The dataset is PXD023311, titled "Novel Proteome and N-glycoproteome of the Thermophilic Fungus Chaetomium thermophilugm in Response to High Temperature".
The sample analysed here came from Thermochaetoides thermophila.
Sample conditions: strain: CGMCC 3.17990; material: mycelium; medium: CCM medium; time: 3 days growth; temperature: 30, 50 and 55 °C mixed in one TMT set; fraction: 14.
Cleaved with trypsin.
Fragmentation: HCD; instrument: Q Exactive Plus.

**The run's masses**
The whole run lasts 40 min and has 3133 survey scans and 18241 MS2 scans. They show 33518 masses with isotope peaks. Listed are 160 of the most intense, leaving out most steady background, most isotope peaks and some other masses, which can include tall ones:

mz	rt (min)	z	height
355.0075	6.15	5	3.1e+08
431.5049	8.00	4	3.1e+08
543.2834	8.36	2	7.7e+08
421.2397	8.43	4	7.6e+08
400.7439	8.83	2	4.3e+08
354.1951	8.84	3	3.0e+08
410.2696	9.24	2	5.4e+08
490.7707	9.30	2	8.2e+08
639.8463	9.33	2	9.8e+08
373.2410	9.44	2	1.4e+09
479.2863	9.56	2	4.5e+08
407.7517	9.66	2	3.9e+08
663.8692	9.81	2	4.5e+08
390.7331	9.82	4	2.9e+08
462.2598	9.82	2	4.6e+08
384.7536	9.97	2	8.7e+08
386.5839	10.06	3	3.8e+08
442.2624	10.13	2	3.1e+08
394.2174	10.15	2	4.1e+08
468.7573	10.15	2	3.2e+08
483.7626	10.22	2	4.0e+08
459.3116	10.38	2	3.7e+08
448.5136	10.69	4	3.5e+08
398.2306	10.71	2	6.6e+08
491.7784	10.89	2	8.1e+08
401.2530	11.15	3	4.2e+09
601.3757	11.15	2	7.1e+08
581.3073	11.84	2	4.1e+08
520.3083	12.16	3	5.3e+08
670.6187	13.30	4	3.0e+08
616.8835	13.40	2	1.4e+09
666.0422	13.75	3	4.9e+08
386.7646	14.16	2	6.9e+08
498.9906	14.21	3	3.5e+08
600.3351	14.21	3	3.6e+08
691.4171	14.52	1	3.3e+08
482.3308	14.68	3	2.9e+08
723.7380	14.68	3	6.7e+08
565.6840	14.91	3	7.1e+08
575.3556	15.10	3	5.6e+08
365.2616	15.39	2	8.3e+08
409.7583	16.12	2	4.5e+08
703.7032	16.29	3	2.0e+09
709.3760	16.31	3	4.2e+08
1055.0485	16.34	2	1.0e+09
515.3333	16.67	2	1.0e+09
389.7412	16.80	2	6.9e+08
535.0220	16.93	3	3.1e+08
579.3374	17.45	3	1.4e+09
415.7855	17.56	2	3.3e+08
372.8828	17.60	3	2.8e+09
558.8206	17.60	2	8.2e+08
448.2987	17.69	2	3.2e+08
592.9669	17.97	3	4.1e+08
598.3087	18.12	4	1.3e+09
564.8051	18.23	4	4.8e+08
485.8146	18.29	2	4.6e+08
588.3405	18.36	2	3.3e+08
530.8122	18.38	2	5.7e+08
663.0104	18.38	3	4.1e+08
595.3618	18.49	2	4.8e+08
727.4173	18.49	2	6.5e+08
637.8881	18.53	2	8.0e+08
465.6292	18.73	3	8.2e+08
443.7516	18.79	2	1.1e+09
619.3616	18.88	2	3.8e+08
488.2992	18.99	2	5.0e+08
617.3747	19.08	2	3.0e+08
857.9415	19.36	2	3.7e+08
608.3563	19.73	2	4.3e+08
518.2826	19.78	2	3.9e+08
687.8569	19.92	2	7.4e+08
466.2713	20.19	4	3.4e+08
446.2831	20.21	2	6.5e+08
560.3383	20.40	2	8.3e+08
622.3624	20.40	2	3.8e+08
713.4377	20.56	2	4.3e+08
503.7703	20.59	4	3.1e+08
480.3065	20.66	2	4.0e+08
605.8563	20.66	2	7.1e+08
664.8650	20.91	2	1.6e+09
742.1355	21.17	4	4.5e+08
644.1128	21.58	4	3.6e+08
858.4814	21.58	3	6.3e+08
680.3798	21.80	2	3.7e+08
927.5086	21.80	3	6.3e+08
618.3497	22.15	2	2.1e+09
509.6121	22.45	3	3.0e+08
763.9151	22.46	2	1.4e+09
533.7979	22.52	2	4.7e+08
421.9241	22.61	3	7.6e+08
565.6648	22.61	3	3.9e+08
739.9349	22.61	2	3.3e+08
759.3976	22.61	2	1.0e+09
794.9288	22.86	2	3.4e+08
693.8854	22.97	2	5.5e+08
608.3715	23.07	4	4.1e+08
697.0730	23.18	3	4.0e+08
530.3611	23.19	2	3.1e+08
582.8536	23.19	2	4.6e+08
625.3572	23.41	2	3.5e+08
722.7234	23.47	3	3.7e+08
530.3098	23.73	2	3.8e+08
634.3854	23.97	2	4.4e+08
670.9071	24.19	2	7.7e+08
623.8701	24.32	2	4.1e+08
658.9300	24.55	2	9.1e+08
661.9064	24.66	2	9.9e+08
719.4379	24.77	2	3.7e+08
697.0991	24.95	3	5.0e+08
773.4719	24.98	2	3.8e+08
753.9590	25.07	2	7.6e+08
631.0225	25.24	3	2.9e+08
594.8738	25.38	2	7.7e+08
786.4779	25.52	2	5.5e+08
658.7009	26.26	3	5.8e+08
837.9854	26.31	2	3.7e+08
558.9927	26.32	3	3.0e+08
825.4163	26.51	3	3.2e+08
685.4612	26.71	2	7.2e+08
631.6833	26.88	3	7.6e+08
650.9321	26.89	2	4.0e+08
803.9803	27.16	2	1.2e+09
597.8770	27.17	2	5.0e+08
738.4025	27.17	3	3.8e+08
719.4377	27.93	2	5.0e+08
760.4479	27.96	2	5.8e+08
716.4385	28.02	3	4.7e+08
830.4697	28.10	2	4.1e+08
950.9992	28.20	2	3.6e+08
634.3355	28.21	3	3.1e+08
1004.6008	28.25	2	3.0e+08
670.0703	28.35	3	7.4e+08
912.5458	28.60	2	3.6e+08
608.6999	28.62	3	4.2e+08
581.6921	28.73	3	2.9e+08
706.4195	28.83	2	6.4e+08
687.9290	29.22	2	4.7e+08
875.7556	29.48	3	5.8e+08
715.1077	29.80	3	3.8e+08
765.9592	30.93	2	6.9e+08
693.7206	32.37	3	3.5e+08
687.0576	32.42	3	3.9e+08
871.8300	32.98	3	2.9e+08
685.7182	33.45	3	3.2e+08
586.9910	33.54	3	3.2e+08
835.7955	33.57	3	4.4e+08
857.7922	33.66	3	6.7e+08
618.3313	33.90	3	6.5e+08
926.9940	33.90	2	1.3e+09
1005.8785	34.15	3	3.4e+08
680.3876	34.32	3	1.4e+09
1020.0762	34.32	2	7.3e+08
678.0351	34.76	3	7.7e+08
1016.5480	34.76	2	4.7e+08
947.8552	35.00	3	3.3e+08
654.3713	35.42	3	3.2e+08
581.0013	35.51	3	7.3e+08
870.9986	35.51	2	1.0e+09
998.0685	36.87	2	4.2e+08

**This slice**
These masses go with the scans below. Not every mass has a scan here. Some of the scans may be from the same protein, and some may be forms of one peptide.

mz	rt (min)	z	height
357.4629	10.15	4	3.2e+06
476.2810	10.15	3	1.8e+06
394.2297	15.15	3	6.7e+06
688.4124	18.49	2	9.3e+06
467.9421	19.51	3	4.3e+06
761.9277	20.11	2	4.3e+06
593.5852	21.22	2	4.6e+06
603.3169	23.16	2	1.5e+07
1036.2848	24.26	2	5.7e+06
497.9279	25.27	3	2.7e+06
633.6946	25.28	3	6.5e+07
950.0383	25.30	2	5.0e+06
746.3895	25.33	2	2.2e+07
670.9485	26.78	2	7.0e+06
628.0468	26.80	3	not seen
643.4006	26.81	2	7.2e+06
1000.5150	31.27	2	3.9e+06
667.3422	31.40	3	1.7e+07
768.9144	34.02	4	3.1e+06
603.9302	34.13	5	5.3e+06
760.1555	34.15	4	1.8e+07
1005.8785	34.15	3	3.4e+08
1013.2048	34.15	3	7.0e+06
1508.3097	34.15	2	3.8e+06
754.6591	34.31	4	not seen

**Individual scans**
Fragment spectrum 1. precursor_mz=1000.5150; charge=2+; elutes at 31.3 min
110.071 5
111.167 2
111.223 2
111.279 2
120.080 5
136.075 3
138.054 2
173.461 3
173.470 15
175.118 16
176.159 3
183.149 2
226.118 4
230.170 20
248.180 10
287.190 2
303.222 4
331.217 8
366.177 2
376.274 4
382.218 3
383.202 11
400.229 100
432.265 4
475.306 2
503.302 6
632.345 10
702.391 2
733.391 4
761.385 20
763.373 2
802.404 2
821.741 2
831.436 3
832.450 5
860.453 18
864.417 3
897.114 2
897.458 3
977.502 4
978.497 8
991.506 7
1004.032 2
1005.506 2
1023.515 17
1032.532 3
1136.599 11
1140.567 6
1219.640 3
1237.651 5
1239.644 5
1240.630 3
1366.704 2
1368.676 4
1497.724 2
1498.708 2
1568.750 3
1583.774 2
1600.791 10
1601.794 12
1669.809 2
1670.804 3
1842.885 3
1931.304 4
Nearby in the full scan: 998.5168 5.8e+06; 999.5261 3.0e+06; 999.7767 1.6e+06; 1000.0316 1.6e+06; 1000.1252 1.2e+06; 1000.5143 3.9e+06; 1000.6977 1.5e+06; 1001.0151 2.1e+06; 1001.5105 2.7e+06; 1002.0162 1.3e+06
Assignments: {"y1 +R": 175.118, "y3 +PQ": 400.229, "y6 +FTD": 763.373, "y7 +T": 864.417, "y8 +L": 977.502, "y9 +Y": 1140.567, "y10 +V": 1239.644, "y11 +E": 1368.676, "y12 +E": 1497.724, "y13 +A": 1568.750, "y14 +T": 1669.809, "b1 +(+229.16)-T": 331.217, "b2 +T": 432.265, "b3 +A": 503.302, "b4 +E": 632.345, "b5 +E": 761.385, "b6 +V": 860.453, "b7 +Y": 1023.515, "b8 +L": 1136.599, "b9 +T": 1237.651, "b12 +FTD": 1600.791, "y3-H2O": 382.218, "y3-NH3": 383.202, "b7-H2O": 1005.506, "b9-H2O": 1219.640, "b10-H2O": 1366.704, "a1": 303.222, "a3": 475.306, "a5": 733.391, "parent-H2O++": 991.506, "internal-PQ": 226.118, "imm(F)": 120.080, "imm(Y)": 136.075, "intact tag": 230.170, "b12 13C": 1601.794, "y14 13C": 1670.804}
Putative peptide: (+229.16)-TTAEEVYLTFTDPQR (prob. 0.90)
Protein: Putative chaperone binding protein (CTHT_0043630, G0S8W2, Chaetomium thermophilum)

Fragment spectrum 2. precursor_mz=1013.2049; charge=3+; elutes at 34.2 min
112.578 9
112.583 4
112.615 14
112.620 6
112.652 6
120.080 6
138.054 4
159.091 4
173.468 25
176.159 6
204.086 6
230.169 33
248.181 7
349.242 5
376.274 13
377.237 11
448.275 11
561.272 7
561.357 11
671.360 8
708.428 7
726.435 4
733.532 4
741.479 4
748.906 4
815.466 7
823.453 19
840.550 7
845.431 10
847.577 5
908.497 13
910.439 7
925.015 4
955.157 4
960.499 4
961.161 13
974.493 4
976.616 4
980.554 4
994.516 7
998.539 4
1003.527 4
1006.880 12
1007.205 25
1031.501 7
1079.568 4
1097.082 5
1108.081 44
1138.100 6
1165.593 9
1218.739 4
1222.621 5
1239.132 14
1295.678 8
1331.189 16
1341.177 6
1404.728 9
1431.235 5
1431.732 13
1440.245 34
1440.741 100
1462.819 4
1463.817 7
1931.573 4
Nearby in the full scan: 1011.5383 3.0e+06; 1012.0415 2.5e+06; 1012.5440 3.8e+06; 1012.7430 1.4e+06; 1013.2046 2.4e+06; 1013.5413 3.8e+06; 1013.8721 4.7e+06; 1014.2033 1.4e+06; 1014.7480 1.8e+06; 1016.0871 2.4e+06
Assignments: {"y1 +K(+229.16)": 376.274, "y2 +K(+229.16)": 733.532, "y3 +N": 847.577, "y4 +E": 976.616, "y6 +LE": 1218.739, "y11++": 908.497, "y14++ +NVE": 1079.568, "y15++ +G": 1108.081, "y16++ +D": 1165.593, "y17++ +F": 1239.132, "y18++ +L": 1295.678, "y19++ +A": 1331.189, "b1 +(+229.16)-F": 377.237, "b2 +A": 448.275, "b3 +L": 561.357, "b4 +F": 708.428, "b5 +D": 823.453, "b7 +GN": 994.516, "b9 +VE": 1222.621, "a1": 349.242, "parent-H2O+++": 1007.205, "imm(F)": 120.080, "intact tag": 230.169}
Putative peptide: (+229.16)-FALFDGNVEGEFLELEENK(+229.16)K(+229.16) with a sodium ion in place of a proton (+21.982 Da); the site is not settled (prob. 0.90)
Protein: Putative chaperone binding protein (CTHT_0043630, G0S8W2, Chaetomium thermophilum)

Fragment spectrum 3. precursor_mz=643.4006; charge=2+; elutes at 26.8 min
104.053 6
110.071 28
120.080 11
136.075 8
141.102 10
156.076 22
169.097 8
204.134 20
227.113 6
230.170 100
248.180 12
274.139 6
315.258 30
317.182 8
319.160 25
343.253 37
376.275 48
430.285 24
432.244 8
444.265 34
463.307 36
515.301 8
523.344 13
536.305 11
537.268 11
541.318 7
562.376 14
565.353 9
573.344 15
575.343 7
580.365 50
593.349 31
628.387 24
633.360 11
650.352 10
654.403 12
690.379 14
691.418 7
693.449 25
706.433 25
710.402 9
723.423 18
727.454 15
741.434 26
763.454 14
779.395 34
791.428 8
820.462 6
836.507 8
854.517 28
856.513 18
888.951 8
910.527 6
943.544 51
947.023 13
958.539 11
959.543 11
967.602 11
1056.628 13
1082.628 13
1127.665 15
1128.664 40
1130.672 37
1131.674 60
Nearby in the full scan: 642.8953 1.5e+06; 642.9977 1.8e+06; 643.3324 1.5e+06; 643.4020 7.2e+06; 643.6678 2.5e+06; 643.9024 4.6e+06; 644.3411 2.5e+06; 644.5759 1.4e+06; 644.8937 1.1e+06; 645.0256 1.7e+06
Assignments: {"y1 +K(+229.16)": 376.275, "y2 +F": 523.344, "y3 +G": 580.365, "y4 +I": 693.449, "y5 +Y": 856.513, "y6 +S": 943.544, "b1 +(+229.16)-I": 343.253, "b2 +S": 430.285, "b3 +Y": 593.349, "b4 +I": 706.433, "b5 +G": 763.454, "b6 +F": 910.527, "b3-H2O": 575.343, "a1": 315.258, "a3": 565.353, "imm(F)": 120.080, "imm(Y)": 136.075, "intact tag": 230.170}
Putative peptide: (+229.16)-ISYIGFK(+229.16) (prob. 0.99)
Protein: PITH domain-containing protein (CTHT_0002510, G0RZC8, Chaetomium thermophilum)

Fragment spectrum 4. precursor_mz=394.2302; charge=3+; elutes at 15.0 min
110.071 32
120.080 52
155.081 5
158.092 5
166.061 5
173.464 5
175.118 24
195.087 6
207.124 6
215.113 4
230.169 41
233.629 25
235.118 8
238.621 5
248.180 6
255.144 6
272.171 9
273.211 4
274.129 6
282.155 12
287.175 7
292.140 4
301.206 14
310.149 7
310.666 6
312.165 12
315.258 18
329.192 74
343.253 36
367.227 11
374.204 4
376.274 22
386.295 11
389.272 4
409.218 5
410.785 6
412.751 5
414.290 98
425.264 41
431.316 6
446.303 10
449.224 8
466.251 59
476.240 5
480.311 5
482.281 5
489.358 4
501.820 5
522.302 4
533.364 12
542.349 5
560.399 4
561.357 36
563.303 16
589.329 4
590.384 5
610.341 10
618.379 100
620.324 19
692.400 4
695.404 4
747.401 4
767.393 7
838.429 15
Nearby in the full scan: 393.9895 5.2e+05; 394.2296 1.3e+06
Assignments: {"y1 +R": 175.118, "y2 +P": 272.171, "y3 +G": 329.192, "y4 +H": 466.251, "y4++": 233.629, "y5 +P": 563.303, "y5++": 282.155, "y6 +G": 620.324, "y6++": 310.666, "y7 +F": 767.393, "y8 +A": 838.429, "b1 +(+229.16)-I": 343.253, "b2 +A": 414.290, "b3 +F": 561.357, "b4 +G": 618.379, "y1-NH3": 158.092, "y2-NH3": 255.144, "y3-NH3": 312.165, "y4-NH3": 449.224, "a1": 315.258, "a2": 386.295, "a3": 533.364, "a4": 590.384, "internal-GP": 155.081, "internal-HG": 195.087, "internal-PH-CO": 207.124, "internal-PH": 235.118, "internal-GPH": 292.140, "imm(H)": 110.071, "imm(F)": 120.080, "intact tag": 230.169}
Putative peptide: (+229.16)-IAFGPHGPR (prob. 0.99)
Protein: Cytochrome c oxidase polypeptide V (CTHT_0001220, G0RZ05, Chaetomium thermophilum)

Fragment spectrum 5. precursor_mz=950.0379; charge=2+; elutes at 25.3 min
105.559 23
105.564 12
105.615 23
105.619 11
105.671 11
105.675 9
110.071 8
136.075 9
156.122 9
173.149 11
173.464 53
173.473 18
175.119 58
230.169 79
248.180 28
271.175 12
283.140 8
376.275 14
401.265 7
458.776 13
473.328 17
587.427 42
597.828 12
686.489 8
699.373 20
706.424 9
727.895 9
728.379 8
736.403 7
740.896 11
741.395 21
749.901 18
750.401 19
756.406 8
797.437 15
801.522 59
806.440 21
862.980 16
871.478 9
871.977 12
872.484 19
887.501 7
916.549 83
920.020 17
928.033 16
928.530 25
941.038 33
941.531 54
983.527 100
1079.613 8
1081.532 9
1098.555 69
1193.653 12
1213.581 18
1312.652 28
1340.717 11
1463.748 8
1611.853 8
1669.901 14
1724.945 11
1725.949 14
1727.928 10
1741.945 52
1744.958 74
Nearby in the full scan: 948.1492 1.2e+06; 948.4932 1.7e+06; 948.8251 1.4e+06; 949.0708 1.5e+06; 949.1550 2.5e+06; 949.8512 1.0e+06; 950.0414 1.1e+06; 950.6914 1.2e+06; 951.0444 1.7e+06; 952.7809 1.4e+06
Assignments: {"y1 +R": 175.119, "y6": 706.424, "y8 +YN": 983.527, "y9 +D": 1098.555, "y10 +D": 1213.581, "y11 +V": 1312.652, "b1 +(+229.16)-K(+229.16)": 587.427, "b2 +V": 686.489, "b3 +D": 801.522, "b4 +D": 916.549, "b5 +Y": 1079.613, "b6 +N": 1193.653, "b7 +F": 1340.717, "b8++ +G": 699.373, "b9++ +T": 749.901, "b10 +L": 1611.853, "b10++": 806.440, "b11 +L": 1724.945, "b11++": 862.980, "y2-NH3": 271.175, "y9-NH3": 1081.532, "b9-H2O++": 740.896, "b9-NH3++": 741.395, "b10-H2O++": 797.437, "parent-H2O++": 941.038, "parent-NH3++": 941.531, "imm(Y)": 136.075, "intact tag": 230.169, "b9++ 13C": 750.401, "b11 13C": 1725.949}
Putative peptide: (+229.16)-K(+229.16)VDDYNFGTLLR (prob. 0.99)
Protein: Protein PBDC1 homolog (CTHT_0018130, G0S2Q9, Chaetomium thermophilum)

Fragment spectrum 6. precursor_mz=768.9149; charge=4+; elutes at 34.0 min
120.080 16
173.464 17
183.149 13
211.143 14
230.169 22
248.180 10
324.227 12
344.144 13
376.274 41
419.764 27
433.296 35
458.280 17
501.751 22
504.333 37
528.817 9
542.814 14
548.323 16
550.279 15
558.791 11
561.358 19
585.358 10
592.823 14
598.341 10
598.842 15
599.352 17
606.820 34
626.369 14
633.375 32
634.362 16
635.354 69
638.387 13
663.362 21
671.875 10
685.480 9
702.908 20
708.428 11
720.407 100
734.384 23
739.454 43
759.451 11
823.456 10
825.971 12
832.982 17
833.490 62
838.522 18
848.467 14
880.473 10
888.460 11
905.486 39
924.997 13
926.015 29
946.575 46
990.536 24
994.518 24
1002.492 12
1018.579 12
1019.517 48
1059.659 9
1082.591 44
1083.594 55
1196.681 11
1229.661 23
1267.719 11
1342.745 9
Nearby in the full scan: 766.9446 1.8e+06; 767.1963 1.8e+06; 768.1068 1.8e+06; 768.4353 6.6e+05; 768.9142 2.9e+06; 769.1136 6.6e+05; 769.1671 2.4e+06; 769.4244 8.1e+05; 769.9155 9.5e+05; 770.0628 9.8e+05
Assignments: {"y1 +K(+229.16)": 376.274, "y6++": 638.387, "y7++ +E": 702.908, "y8++ +L": 759.451, "y9++ +F": 832.982, "y11++ +GE": 926.015, "y12++ +E": 990.536, "b3 +(+229.16)-FAL": 561.358, "b4 +F": 708.428, "b5 +D": 823.456, "b6 +G": 880.473, "b7 +N": 994.518, "imm(F)": 120.080, "intact tag": 230.169}
Putative peptide: (+229.16)-FALFDGNVEGEFLELEE(+57.02)NK(+229.16)K(+229.16) (prob. 0.35) / (+229.16)-FALFDGNVEGEFLELE(+57.02)ENK(+229.16)K(+229.16) (prob. 0.35)
Protein: Putative chaperone binding protein (CTHT_0043630, G0S8W2, Chaetomium thermophilum), if the peptide is right

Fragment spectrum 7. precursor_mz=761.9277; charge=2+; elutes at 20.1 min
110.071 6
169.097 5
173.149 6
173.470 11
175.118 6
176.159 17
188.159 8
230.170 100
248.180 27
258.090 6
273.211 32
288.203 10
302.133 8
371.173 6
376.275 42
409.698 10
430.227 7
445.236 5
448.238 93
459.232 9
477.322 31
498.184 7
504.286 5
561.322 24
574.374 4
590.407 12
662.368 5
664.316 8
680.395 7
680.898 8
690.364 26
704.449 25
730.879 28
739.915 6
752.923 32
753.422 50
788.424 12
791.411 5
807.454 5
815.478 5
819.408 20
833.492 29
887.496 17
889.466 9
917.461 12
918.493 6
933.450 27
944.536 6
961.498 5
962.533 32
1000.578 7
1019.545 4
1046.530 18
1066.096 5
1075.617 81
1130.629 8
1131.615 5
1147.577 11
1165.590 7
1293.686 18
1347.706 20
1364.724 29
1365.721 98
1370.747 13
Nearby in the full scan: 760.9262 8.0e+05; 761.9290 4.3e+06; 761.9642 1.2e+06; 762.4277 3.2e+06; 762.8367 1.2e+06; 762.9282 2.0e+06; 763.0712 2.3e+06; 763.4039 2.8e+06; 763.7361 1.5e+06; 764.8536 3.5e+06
Assignments: {"y1 +K(+229.16)": 376.275, "y2 +T": 477.322, "y3 +L": 590.407, "y4 +N": 704.449, "y5 +E": 833.492, "y6 +E": 962.533, "y7 +L": 1075.617, "b1 +(+229.16)-W(+31.99)": 448.238, "b2 +L": 561.322, "b3 +E": 690.364, "b4 +E": 819.408, "b5 +N": 933.450, "b6 +L": 1046.530, "b7 +T": 1147.577, "y5-H2O": 815.478, "a3": 662.368, "a4": 791.411, "parent-H2O++": 752.923, "intact tag": 230.170, "parent-H2O++ 13C": 753.422}
Putative peptide: (+229.16)-W(+31.99)LEENLTK(+229.16) (prob. 0.90)
Protein: Putative chaperone binding protein (CTHT_0043630, G0S8W2, Chaetomium thermophilum)

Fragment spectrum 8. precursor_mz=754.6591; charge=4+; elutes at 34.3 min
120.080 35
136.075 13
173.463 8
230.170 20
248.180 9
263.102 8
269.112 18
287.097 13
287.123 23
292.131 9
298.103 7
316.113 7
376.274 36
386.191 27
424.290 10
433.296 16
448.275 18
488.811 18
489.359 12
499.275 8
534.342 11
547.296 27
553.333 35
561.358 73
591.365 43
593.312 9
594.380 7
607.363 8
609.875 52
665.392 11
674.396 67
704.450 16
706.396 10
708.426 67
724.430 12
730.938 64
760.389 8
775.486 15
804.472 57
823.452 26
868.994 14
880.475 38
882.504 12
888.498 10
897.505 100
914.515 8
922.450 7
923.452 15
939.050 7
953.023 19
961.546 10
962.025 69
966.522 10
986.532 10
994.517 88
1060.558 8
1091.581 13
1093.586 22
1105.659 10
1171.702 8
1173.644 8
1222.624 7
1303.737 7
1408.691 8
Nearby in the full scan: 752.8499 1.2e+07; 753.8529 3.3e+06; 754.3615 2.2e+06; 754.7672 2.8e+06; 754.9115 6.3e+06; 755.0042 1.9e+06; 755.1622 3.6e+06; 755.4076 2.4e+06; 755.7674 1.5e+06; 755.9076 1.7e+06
Against scan 2, the neutral mass is about 21.99 Da lighter. Recurring here: scan 2's b2, b3, b4, b5, b7, b9 and y1. Moved by the same mass, divided by the ion's charge: scan 2's y11++ to 897.505.
Assignments: {"y1 +K(+229.16)": 376.274, "y3++ +NK(+229.16)": 424.290, "y4++ +E": 488.811, "y5 +E": 1105.659, "y5++": 553.333, "y6++ +L": 609.875, "y7++ +E": 674.396, "y8++ +L": 730.938, "y9++ +F": 804.472, "y10++ +E": 868.994, "y11++ +G": 897.505, "y12++ +E": 962.025, "b2 +(+229.16)-FA": 448.275, "b3 +L": 561.358, "b4 +F": 708.426, "b5 +D": 823.452, "b6 +G": 880.475, "b7 +N": 994.517, "b8 +V": 1093.586, "b9 +E": 1222.624, "b11 +GE": 1408.691, "y7-H2O++": 665.392, "y11-H2O++": 888.498, "y12-H2O++": 953.023, "a7": 966.522, "internal-FD": 263.102, "internal-DGN": 287.097, "internal-EGE-H2O": 298.103, "internal-EGE": 316.113, "imm(F)": 120.080, "intact tag": 230.170}
Putative peptide: (+229.16)-FALFDGNVEGEFLELEENK(+229.16)K(+229.16) (prob. 0.99)
Protein: Putative chaperone binding protein (CTHT_0043630, G0S8W2, Chaetomium thermophilum)

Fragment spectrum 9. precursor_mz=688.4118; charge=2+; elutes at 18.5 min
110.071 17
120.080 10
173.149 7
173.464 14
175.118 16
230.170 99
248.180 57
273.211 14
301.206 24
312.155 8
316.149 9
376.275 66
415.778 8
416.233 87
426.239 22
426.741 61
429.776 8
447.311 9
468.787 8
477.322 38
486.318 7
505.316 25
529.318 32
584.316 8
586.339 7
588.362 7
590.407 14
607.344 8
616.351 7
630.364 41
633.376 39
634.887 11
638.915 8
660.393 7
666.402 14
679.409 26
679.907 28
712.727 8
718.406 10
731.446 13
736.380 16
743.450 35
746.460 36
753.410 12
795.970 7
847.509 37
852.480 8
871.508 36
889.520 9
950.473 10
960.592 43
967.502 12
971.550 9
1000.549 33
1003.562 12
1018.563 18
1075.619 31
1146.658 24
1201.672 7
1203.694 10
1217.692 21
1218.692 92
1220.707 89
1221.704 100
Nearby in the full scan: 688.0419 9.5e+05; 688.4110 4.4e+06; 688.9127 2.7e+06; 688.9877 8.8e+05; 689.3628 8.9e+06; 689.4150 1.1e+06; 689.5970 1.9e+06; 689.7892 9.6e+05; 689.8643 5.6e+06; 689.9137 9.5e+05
Assignments: {"y1 +K(+229.16)": 376.275, "y2 +E": 505.316, "y3 +Q": 633.376, "y4 +L": 746.460, "y5 +T": 847.509, "y6 +L": 960.592, "y7 +D": 1075.619, "b1 +(+229.16)-A": 301.206, "b2 +D": 416.233, "b3 +L": 529.318, "b4 +T": 630.364, "b5 +L": 743.450, "b6 +Q": 871.508, "b7 +E": 1000.549, "y3-NH3": 616.351, "a1": 273.211, "parent-H2O++": 679.409, "intact tag": 230.170, "parent-H2O++ 13C": 679.907}
Putative peptide: (+229.16)-ADLTLQEK(+229.16) (prob. 0.99)
Protein: Cytochrome c oxidase polypeptide V (CTHT_0001220, G0RZ05, Chaetomium thermophilum)

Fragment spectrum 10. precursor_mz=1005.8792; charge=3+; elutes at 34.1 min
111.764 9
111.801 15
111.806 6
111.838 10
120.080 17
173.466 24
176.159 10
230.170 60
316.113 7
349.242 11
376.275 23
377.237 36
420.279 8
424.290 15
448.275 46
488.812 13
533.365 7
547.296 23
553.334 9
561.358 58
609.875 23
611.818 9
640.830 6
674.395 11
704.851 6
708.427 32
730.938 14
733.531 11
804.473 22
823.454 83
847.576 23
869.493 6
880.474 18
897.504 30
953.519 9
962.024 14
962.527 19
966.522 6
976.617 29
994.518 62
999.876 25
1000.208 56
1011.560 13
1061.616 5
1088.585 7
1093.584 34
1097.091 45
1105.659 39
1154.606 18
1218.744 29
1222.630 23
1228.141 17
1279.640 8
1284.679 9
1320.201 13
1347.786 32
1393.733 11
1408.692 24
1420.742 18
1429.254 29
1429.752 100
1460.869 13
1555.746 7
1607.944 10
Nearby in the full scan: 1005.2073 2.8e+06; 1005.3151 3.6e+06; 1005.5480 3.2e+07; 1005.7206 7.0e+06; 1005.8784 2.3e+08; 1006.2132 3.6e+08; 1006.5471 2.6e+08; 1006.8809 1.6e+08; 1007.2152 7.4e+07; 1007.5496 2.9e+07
The same neutral mass as scan 8, at another charge and at about the same time. Recurring here: that scan's y5, y5++, y6++, y7++, y8++, y9++, y11++ and y12++.
Assignments: {"y1 +K(+229.16)": 376.275, "y2 +K(+229.16)": 733.531, "y3 +N": 847.576, "y3++": 424.290, "y4 +E": 976.617, "y4++": 488.812, "y5 +E": 1105.659, "y5++": 553.334, "y6 +L": 1218.744, "y6++": 609.875, "y7 +E": 1347.786, "y7++": 674.395, "y8 +L": 1460.869, "y8++": 730.938, "y9 +F": 1607.944, "y9++": 804.473, "y11++ +GE": 897.504, "y12++ +E": 962.024, "y13++ +V": 1011.560, "y15++ +GN": 1097.091, "y16++ +D": 1154.606, "y17++ +F": 1228.141, "y18++ +L": 1284.679, "y19++ +A": 1320.201, "b1 +(+229.16)-F": 377.237, "b2 +A": 448.275, "b3 +L": 561.358, "b4 +F": 708.427, "b5 +D": 823.454, "b6 +G": 880.474, "b7 +N": 994.518, "b8 +V": 1093.584, "b9 +E": 1222.630, "b10 +G": 1279.640, "b11 +E": 1408.692, "b12 +F": 1555.746, "y12-NH3++": 953.519, "y15-NH3++": 1088.585, "a1": 349.242, "a2": 420.279, "a3": 533.365, "a7": 966.522, "parent-H2O+++": 999.876, "parent-NH3+++": 1000.208, "internal-EGE": 316.113, "imm(F)": 120.080, "intact tag": 230.170, "y12++ 13C": 962.527}
Putative peptide: (+229.16)-FALFDGNVEGEFLELEENK(+229.16)K(+229.16) (prob. 0.99)
Protein: Putative chaperone binding protein (CTHT_0043630, G0S8W2, Chaetomium thermophilum)

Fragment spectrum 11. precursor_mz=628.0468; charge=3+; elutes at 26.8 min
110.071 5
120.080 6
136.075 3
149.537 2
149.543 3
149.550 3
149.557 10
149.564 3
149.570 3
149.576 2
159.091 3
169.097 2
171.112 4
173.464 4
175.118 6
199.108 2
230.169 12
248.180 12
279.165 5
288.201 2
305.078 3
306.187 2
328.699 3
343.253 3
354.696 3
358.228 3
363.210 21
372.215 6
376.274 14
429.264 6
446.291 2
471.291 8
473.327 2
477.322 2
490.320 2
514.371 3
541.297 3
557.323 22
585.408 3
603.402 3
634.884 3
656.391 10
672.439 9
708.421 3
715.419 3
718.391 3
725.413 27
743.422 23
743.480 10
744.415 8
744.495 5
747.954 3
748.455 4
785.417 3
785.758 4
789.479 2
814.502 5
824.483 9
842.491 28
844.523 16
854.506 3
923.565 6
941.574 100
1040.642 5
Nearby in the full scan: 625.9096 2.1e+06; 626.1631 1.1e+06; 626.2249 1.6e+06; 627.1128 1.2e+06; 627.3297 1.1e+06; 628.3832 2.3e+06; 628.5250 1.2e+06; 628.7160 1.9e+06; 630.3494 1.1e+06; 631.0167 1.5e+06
Assignments: {"y1 +R": 175.118, "y2 +I": 288.201, "y4 +LI": 514.371, "y5 +A": 585.408, "y6 +S": 672.439, "y7 +A": 743.480, "y8 +T": 844.523, "y9++ +P": 471.291, "y10 +V": 1040.642, "b1 +(+229.16)-Q": 358.228, "b2 +A": 429.264, "b3 +Q": 557.323, "b4 +V": 656.391, "b5 +S": 743.422, "b6 +V": 842.491, "b5-H2O": 725.413, "b6-H2O": 824.483, "a6": 814.502, "parent++": 941.574, "internal-PT-CO": 171.112, "internal-PT": 199.108, "internal-PTASAL": 541.297, "intact tag": 230.169}
Putative peptide: (+229.16)-QAQVSVVPTASALIIR (prob. 0.99)
Protein: 60S ribosomal protein L12-like protein (CTHT_0066380, G0SGH8, Chaetomium thermophilum)

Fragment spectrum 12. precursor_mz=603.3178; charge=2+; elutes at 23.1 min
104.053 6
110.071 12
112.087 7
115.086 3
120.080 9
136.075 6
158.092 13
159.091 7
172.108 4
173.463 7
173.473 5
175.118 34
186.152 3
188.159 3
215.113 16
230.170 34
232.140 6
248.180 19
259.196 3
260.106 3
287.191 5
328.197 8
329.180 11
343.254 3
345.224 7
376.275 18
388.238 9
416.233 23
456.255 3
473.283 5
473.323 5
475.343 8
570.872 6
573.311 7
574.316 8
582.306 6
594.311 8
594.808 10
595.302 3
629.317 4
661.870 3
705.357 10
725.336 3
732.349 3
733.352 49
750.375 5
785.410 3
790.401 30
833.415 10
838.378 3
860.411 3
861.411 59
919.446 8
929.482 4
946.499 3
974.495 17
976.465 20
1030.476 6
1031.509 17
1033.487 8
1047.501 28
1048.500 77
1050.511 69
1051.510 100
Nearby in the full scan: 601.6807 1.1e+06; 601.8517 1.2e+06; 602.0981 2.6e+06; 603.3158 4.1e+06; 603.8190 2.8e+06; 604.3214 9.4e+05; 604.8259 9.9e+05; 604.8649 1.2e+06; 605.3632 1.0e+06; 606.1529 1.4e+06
Assignments: {"y1 +R": 175.118, "y2 +G": 232.140, "y3 +L": 345.224, "y4 +Q": 473.283, "y6 +WM": 790.401, "y7 +E": 919.446, "b1 +(+229.16)-G": 287.191, "b2 +E": 416.233, "b4 +WM": 733.352, "b5 +Q": 861.411, "b6 +L": 974.495, "b7 +G": 1031.509, "y1-NH3": 158.092, "y2-NH3": 215.113, "y3-NH3": 328.197, "y4-NH3": 456.255, "a1": 259.196, "a2": 388.238, "a3": 574.316, "a4": 705.357, "a5": 833.415, "a6": 946.499, "parent-H2O++": 594.311, "parent-NH3++": 594.808, "imm(M)": 104.053, "imm(R-NH3)": 112.087, "imm(W)": 159.091, "intact tag": 230.170}
Putative peptide: (+229.16)-GEWMQLGR (prob. 0.99)
Protein: PITH domain-containing protein (CTHT_0002510, G0RZC8, Chaetomium thermophilum)

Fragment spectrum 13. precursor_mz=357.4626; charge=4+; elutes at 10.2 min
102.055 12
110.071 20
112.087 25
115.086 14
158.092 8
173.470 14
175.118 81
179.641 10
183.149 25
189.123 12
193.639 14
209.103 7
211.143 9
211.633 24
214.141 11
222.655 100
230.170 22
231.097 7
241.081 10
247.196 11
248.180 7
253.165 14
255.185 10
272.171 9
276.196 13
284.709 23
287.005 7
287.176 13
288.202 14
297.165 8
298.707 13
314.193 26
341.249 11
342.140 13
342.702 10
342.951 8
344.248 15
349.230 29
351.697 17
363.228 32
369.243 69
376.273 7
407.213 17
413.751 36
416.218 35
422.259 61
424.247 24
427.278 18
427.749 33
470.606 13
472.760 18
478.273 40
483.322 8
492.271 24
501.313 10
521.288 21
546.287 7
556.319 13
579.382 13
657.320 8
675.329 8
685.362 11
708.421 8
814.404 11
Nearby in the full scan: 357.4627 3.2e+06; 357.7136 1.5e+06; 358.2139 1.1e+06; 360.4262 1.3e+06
Assignments: {"y1 +R": 175.118, "y3++ +LR": 222.655, "y4++ +E": 287.176, "y5++ +E": 351.697, "y6++ +E": 416.218, "y7++ +I": 472.760, "y8++ +P": 521.288, "b1++ +(+229.16)-R": 193.639, "b2 +P": 483.322, "b3++ +I": 298.707, "b4++ +E": 363.228, "b5++ +E": 427.749, "b6++ +E": 492.271, "y1-NH3": 158.092, "y2-NH3": 314.193, "y3-NH3": 427.278, "y3-NH3++": 214.141, "y4-NH3": 556.319, "y5-NH3": 685.362, "y6-NH3": 814.404, "y6-H2O++": 407.213, "b3-NH3": 579.382, "b4-NH3": 708.421, "internal-PI-CO": 183.149, "internal-PI": 211.143, "imm(E)": 102.055, "imm(R-NH3)": 112.087, "intact tag": 230.170}
Putative peptide: (+229.16)-RPIEEELRR (prob. 0.99)
Protein: Uncharacterized protein (CTHT_0039060, G0S3V9, Chaetomium thermophilum)

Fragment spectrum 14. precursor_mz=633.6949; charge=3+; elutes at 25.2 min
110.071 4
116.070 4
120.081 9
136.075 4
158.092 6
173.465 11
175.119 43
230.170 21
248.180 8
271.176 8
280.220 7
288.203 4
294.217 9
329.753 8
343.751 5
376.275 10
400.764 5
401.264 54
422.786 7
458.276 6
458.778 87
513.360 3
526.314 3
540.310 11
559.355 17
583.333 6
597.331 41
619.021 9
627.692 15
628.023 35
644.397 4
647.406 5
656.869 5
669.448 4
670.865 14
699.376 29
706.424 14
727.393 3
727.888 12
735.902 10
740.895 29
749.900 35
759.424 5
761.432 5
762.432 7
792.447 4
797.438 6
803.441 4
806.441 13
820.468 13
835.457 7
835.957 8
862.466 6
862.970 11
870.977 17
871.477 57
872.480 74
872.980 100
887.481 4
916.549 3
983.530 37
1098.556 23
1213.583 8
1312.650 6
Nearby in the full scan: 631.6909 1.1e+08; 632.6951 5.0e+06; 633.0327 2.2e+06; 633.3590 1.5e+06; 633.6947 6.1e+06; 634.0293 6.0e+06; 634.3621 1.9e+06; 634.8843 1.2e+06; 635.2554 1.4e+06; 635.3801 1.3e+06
Same neutral mass as scan 5, in a different charge state and at about the same time. Recurring here: that scan's b9++, b10++, y1, y6, y8, y9, y10 and y11.
Assignments: {"y1 +R": 175.119, "y2 +L": 288.203, "y5 +GTL": 559.355, "y6 +F": 706.424, "y7 +N": 820.468, "y8 +Y": 983.530, "y9 +D": 1098.556, "y10 +D": 1213.583, "y11 +V": 1312.650, "b1++ +(+229.16)-K(+229.16)": 294.217, "b2++ +V": 343.751, "b3++ +D": 401.264, "b4 +D": 916.549, "b4++": 458.778, "b5++ +Y": 540.310, "b6++ +N": 597.331, "b7++ +F": 670.865, "b8++ +G": 699.376, "b9++ +T": 749.900, "b10++ +L": 806.441, "y1-NH3": 158.092, "y2-NH3": 271.176, "y7-NH3": 803.441, "b9-H2O++": 740.895, "b10-H2O++": 797.438, "parent-H2O+++": 627.692, "parent-NH3+++": 628.023, "imm(F)": 120.081, "imm(Y)": 136.075, "intact tag": 230.170}
Putative peptide: (+229.16)-K(+229.16)VDDYNFGTLLR (prob. 0.99)
Protein: Protein PBDC1 homolog (CTHT_0018130, G0S2Q9, Chaetomium thermophilum)

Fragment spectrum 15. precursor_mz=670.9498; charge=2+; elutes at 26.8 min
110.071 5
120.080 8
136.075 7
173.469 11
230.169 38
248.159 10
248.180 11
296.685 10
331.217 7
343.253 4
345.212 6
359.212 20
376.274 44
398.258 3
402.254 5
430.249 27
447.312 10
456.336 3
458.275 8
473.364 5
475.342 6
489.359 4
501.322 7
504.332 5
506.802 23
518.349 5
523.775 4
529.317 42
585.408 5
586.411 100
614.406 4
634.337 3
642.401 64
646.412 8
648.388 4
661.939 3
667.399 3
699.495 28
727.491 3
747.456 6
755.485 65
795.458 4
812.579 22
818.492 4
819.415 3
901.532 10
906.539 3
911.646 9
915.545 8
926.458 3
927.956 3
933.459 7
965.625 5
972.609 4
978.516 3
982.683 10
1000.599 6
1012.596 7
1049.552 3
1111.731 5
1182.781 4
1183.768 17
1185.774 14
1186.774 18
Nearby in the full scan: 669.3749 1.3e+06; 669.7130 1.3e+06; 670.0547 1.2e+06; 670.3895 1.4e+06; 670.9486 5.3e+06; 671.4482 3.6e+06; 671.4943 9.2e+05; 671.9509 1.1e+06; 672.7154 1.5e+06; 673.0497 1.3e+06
Assignments: {"y1 +K(+229.16)": 376.274, "y2 +I": 489.359, "y3 +P": 586.411, "y4 +L": 699.495, "y5 +L": 812.579, "y6 +V": 911.646, "y7 +A": 982.683, "b1 +(+229.16)-E": 359.212, "b2 +A": 430.249, "b3 +V": 529.317, "b4 +L": 642.401, "b5 +L": 755.485, "b7 +PI": 965.625, "a1": 331.217, "a2": 402.254, "a3": 501.322, "a4": 614.406, "a5": 727.491, "parent-H2O++": 661.939, "intact tag": 230.169}
Putative peptide: (+229.16)-EAVLLPIK(+229.16) (prob. 0.99)
Protein: vesicle-fusing ATPase (CTHT_0018520, G0S2U5, Chaetomium thermophilum)
Further peaks fit a co-eluting peptide: (+229.16)-EFQNANLAVFSNAK(+229.16) (3+), giving y2 447.312, b3 634.337, y4 648.388, y5 795.458, b5 819.415, b6 933.459

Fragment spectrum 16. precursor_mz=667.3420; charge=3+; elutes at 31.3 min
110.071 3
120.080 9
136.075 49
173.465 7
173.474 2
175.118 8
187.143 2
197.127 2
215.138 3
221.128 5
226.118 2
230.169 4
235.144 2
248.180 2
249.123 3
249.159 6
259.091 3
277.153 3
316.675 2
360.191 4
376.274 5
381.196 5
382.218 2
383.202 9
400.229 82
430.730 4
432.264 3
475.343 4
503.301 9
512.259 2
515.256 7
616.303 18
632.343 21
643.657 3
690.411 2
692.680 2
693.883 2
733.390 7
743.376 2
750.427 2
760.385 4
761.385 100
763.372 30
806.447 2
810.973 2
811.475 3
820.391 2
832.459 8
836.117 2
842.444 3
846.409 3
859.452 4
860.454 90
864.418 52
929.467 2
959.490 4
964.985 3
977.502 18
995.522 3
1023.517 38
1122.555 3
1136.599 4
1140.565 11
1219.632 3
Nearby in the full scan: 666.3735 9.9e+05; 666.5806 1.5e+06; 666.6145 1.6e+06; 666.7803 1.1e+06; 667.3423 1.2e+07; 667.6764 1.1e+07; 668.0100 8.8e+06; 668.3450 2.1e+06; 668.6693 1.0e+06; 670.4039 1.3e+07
Same neutral mass as scan 1, in a different charge state and at about the same time. The peaks in common include scan 1's b7, b8, y1, y3, y6, y7, y8 and y9.
Assignments: {"y1 +R": 175.118, "y3 +PQ": 400.229, "y4 +D": 515.256, "y5 +T": 616.303, "y6 +F": 763.372, "y7 +T": 864.418, "y8 +L": 977.502, "y9 +Y": 1140.565, "b2 +(+229.16)-TT": 432.264, "b3 +A": 503.301, "b4 +E": 632.343, "b5 +E": 761.385, "b6 +V": 860.454, "b7 +Y": 1023.517, "b8 +L": 1136.599, "y3-H2O": 382.218, "y3-NH3": 383.202, "y7-H2O": 846.409, "y8-H2O": 959.490, "y9-H2O": 1122.555, "b5-H2O": 743.376, "b6-H2O": 842.444, "b9-H2O": 1219.632, "a5": 733.390, "a6": 832.459, "a7": 995.522, "internal-LT-CO": 187.143, "internal-LT-H2O": 197.127, "internal-LT": 215.138, "internal-TF-CO": 221.128, "internal-PQ": 226.118, "internal-TF": 249.123, "internal-YL-CO": 249.159, "internal-EE": 259.091, "internal-YL": 277.153, "imm(F)": 120.080, "imm(Y)": 136.075, "intact tag": 230.169}
Putative peptide: (+229.16)-TTAEEVYLTFTDPQR (prob. 0.99)
Protein: Putative chaperone binding protein (CTHT_0043630, G0S8W2, Chaetomium thermophilum)

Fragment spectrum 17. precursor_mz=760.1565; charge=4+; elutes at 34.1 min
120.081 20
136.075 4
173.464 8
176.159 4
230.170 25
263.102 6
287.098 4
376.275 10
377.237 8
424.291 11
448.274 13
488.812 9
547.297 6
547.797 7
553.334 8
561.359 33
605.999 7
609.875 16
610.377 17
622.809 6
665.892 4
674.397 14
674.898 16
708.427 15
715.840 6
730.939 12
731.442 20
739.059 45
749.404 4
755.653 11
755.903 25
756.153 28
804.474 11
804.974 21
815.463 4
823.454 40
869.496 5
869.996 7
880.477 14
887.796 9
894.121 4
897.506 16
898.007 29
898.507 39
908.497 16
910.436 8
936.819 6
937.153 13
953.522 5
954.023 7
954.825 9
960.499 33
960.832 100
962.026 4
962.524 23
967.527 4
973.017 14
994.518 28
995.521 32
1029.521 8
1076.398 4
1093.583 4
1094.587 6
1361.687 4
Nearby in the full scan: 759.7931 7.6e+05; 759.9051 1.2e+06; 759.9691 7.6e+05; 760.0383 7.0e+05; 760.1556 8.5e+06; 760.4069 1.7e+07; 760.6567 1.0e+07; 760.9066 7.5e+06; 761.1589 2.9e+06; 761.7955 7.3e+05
The same neutral mass as scan 2, in a different charge state and at about the same time. A modification may sit on another residue here, which would move the fragments between the two sites. Shared peaks include that scan's b1, b2, b3, b4, b5, b7 and y1.
Assignments: {"y1 +K(+229.16)": 376.275, "y3++ +NK(+229.16)": 424.291, "y4++ +E": 488.812, "y5++ +E": 553.334, "y6++ +L": 609.875, "y7++ +E": 674.397, "y8++ +L": 730.939, "y9++ +F": 804.474, "y11++ +GE": 897.506, "y12++ +E(+21.98)": 973.017, "y15+++ +GNV": 739.059, "y19+++": 887.796, "b1 +(+229.16)-F": 377.237, "b2 +A": 448.274, "b3 +L": 561.359, "b4 +F": 708.427, "b5 +D": 823.454, "b6 +G": 880.477, "b7 +N": 994.518, "b8 +V": 1093.583, "parent-H2O++++": 755.653, "parent-NH3++++": 755.903, "internal-FD": 263.102, "internal-DGN": 287.098, "imm(F)": 120.081, "intact tag": 230.170, "y6++ 13C": 610.377, "y7++ 13C": 674.898, "y8++ 13C": 731.442, "parent-NH3++++ 13C": 756.153, "y11++ 13C": 898.007, "y11++ 13C2": 898.507, "b7 13C": 995.521}
Putative peptide: (+229.16)-FALFDGNVEGEFLELEENK(+229.16)K(+229.16) + a sodium ion in place of a proton (+21.982 Da) (site open) (prob. 0.90)
Protein: Putative chaperone binding protein (CTHT_0043630, G0S8W2, Chaetomium thermophilum)

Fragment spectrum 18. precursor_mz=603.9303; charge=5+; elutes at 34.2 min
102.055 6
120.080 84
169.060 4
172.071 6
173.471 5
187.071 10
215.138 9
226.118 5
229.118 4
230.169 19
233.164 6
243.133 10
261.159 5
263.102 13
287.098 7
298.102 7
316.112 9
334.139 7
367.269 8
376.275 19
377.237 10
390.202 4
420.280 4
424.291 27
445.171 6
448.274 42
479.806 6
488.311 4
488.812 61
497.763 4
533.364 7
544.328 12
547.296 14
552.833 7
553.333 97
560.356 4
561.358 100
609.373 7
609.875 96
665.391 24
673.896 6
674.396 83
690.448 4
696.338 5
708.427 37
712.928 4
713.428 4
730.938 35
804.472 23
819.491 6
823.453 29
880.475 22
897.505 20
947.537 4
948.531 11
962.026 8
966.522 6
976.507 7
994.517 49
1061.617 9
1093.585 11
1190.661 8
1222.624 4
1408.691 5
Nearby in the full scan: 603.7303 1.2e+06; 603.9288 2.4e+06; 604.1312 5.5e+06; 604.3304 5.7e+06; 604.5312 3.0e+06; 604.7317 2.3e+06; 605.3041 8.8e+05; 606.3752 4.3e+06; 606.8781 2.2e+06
Same neutral mass as scan 10, at another charge and at about the same time. The peaks in common include scan 10's y4++, y5++, y6++, y7++, y8++, y9++, y11++ and y12++.
Assignments: {"y1 +K(+229.16)": 376.275, "y2++ +K(+229.16)": 367.269, "y3++ +N": 424.291, "y4++ +E": 488.812, "y5++ +E": 553.333, "y6++ +L": 609.875, "y7++ +E": 674.396, "y8++ +L": 730.938, "y9++ +F": 804.472, "y11++ +GE": 897.505, "y12++ +E": 962.026, "b1 +(+229.16)-F": 377.237, "b2 +A": 448.274, "b3 +L": 561.358, "b4 +F": 708.427, "b5 +D": 823.453, "b6 +G": 880.475, "b7 +N": 994.517, "b8 +V": 1093.585, "b9 +E": 1222.624, "b11 +GE": 1408.691, "y4-H2O++": 479.806, "y5-H2O++": 544.328, "y7-H2O++": 665.391, "b7-H2O": 976.507, "a2": 420.280, "a3": 533.364, "a7": 966.522, "internal-EG-H2O": 169.060, "internal-GN": 172.071, "internal-EG": 187.071, "internal-LE-CO": 215.138, "internal-VE": 229.118, "internal-LF-CO": 233.164, "internal-LE": 243.133, "internal-LF": 261.159, "internal-FD": 263.102, "internal-DGN": 287.098, "internal-EGE-H2O": 298.102, "internal-EGE": 316.112, "internal-GEF": 334.139, "internal-EFL": 390.202, "imm(E)": 102.055, "imm(F)": 120.080, "intact tag": 230.169}
Putative peptide: (+229.16)-FALFDGNVEGEFLELEENK(+229.16)K(+229.16) (prob. 0.99)
Protein: Putative chaperone binding protein (CTHT_0043630, G0S8W2, Chaetomium thermophilum)

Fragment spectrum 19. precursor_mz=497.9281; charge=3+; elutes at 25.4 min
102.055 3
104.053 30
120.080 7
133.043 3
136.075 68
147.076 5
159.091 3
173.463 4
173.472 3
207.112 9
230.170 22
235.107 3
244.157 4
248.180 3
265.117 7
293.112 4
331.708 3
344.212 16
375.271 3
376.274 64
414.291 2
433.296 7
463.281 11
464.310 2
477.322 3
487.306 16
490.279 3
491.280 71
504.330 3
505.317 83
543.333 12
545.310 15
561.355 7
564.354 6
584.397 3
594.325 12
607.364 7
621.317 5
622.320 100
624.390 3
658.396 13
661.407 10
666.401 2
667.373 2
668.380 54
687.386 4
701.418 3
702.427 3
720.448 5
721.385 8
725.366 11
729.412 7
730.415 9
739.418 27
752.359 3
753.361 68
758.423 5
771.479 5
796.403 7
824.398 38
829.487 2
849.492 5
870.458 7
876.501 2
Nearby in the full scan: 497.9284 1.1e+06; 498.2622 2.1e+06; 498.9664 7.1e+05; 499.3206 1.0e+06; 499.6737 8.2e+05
Assignments: {"y1 +K(+229.16)": 376.274, "y2 +E": 505.317, "y3 +Y": 668.380, "y4 +A": 739.418, "y5 +M": 870.458, "b1 +(+229.16)-N": 344.212, "b2 +F": 491.280, "b3 +M": 622.320, "b4 +M": 753.361, "b5 +A": 824.398, "y2-H2O": 487.306, "y2-H2O++": 244.157, "a2": 463.281, "a3": 594.325, "a4": 725.366, "a5": 796.403, "internal-AY-CO": 207.112, "internal-AY": 235.107, "internal-YE-CO": 265.117, "internal-YE": 293.112, "imm(E)": 102.055, "imm(M)": 104.053, "imm(F)": 120.080, "imm(Y)": 136.075, "intact tag": 230.170}
Putative peptide: (+229.16)-NFMMAYEK(+229.16) (prob. 0.99)
Protein: Protein PBDC1 homolog (CTHT_0018130, G0S2Q9, Chaetomium thermophilum)

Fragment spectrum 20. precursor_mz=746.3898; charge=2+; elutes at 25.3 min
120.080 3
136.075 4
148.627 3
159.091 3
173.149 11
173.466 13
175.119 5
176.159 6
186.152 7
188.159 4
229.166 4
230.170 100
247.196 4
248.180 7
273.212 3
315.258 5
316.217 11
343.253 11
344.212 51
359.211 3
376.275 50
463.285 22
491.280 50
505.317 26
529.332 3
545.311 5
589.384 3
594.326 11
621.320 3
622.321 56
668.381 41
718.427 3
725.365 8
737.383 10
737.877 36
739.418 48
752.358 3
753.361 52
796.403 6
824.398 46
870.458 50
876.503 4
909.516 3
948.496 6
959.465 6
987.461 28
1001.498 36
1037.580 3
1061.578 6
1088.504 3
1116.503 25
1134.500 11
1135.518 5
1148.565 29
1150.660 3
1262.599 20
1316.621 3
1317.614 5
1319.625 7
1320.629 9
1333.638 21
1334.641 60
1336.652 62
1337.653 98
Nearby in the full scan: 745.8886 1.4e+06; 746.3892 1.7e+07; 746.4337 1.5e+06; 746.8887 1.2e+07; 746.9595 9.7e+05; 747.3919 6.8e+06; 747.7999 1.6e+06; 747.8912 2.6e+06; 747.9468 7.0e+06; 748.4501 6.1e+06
The same neutral mass as scan 19, in a different charge state and at about the same time. The peaks in common include that scan's b3, b4, b5, y1, y2, y3, y4 and y5.
Assignments: {"y1 +K(+229.16)": 376.275, "y2 +E": 505.317, "y3 +Y": 668.381, "y4 +A": 739.418, "y5 +M": 870.458, "y6 +M": 1001.498, "y7 +F": 1148.565, "b1 +(+229.16)-N": 344.212, "b2 +F": 491.280, "b3 +M": 622.321, "b4 +M": 753.361, "b5 +A": 824.398, "b6 +Y": 987.461, "b7 +E": 1116.503, "a1": 316.217, "a2": 463.285, "a3": 594.326, "a4": 725.365, "a5": 796.403, "a6": 959.465, "a7": 1088.504, "parent-H2O++": 737.383, "parent-NH3++": 737.877, "imm(F)": 120.080, "imm(Y)": 136.075, "intact tag": 230.170}
Putative peptide: (+229.16)-NFMMAYEK(+229.16) (prob. 0.99)
Protein: Protein PBDC1 homolog (CTHT_0018130, G0S2Q9, Chaetomium thermophilum)

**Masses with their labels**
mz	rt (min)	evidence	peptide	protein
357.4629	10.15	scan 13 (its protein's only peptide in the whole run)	(+229.16)-RPIEEELRR	Uncharacterized protein (G0S3V9) (rests on one peptide)
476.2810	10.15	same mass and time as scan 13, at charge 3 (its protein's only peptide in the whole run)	(+229.16)-RPIEEELRR	Uncharacterized protein (G0S3V9) (rests on one peptide)
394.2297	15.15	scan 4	(+229.16)-IAFGPHGPR	Cytochrome c oxidase polypeptide V (G0RZ05)
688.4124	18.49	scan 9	(+229.16)-ADLTLQEK(+229.16)	Cytochrome c oxidase polypeptide V (G0RZ05)
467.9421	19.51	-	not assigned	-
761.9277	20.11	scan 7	(+229.16)-W(+31.99)LEENLTK(+229.16)	Putative chaperone binding protein (G0S8W2)
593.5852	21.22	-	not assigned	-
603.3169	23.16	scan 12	(+229.16)-GEWMQLGR	PITH domain-containing protein (G0RZC8)
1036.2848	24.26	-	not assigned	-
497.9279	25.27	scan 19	(+229.16)-NFMMAYEK(+229.16)	Protein PBDC1 homolog (G0S2Q9)
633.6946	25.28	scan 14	(+229.16)-K(+229.16)VDDYNFGTLLR	Protein PBDC1 homolog (G0S2Q9)
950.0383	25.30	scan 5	(+229.16)-K(+229.16)VDDYNFGTLLR	Protein PBDC1 homolog (G0S2Q9)
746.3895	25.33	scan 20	(+229.16)-NFMMAYEK(+229.16)	Protein PBDC1 homolog (G0S2Q9)
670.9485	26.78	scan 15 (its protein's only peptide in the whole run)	(+229.16)-EAVLLPIK(+229.16)	vesicle-fusing ATPase (G0S2U5) (rests on one peptide)
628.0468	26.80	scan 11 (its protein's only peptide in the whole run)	(+229.16)-QAQVSVVPTASALIIR	60S ribosomal protein L12-like protein (G0SGH8) (rests on one peptide)
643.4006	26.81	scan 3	(+229.16)-ISYIGFK(+229.16)	PITH domain-containing protein (G0RZC8)
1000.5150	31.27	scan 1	(+229.16)-TTAEEVYLTFTDPQR	Putative chaperone binding protein (G0S8W2)
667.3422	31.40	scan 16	(+229.16)-TTAEEVYLTFTDPQR	Putative chaperone binding protein (G0S8W2)
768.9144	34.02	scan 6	(+229.16)-FALFDGNVEGEFLELEE(+57.02)NK(+229.16)K(+229.16) (only a guess)	Putative chaperone binding protein (G0S8W2), if the peptide is right
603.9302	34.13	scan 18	(+229.16)-FALFDGNVEGEFLELEENK(+229.16)K(+229.16)	Putative chaperone binding protein (G0S8W2)
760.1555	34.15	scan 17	(+229.16)-FALFDGNVEGEFLELEENK(+229.16)K(+229.16) and a sodium ion in place of a proton (+21.982 Da), position not fixed by the fragments	Putative chaperone binding protein (G0S8W2)
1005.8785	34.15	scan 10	(+229.16)-FALFDGNVEGEFLELEENK(+229.16)K(+229.16)	Putative chaperone binding protein (G0S8W2)
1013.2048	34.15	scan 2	(+229.16)-FALFDGNVEGEFLELEENK(+229.16)K(+229.16) plus a sodium ion in place of a proton (+21.982 Da), site not determined	Putative chaperone binding protein (G0S8W2)
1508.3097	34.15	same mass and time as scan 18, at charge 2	(+229.16)-FALFDGNVEGEFLELEENK(+229.16)K(+229.16)	Putative chaperone binding protein (G0S8W2)
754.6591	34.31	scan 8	(+229.16)-FALFDGNVEGEFLELEENK(+229.16)K(+229.16)	Putative chaperone binding protein (G0S8W2)

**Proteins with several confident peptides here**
- Scans 1, 2, 7, 8, 10, 16, 17 and 18: 3 peptides of Putative chaperone binding protein (CTHT_0043630, G0S8W2, Chaetomium thermophilum). These scans cover residues 23-30, 207-221 and 242-261 of its 654 residues. Scan 6 may belong here too.
- Scans 3 and 12: 2 peptides of PITH domain-containing protein (CTHT_0002510, G0RZC8, Chaetomium thermophilum). These scans cover residues 1165-1179 of its 1216 residues.
- Scans 4 and 9: 2 peptides of Cytochrome c oxidase polypeptide V (CTHT_0001220, G0RZ05, Chaetomium thermophilum). These scans cover residues 64-71 and 77-85 of its 166 residues.
- Scans 5, 14, 19 and 20: 2 peptides of Protein PBDC1 homolog (CTHT_0018130, G0S2Q9, Chaetomium thermophilum). These scans cover residues 89-108 of its 161 residues.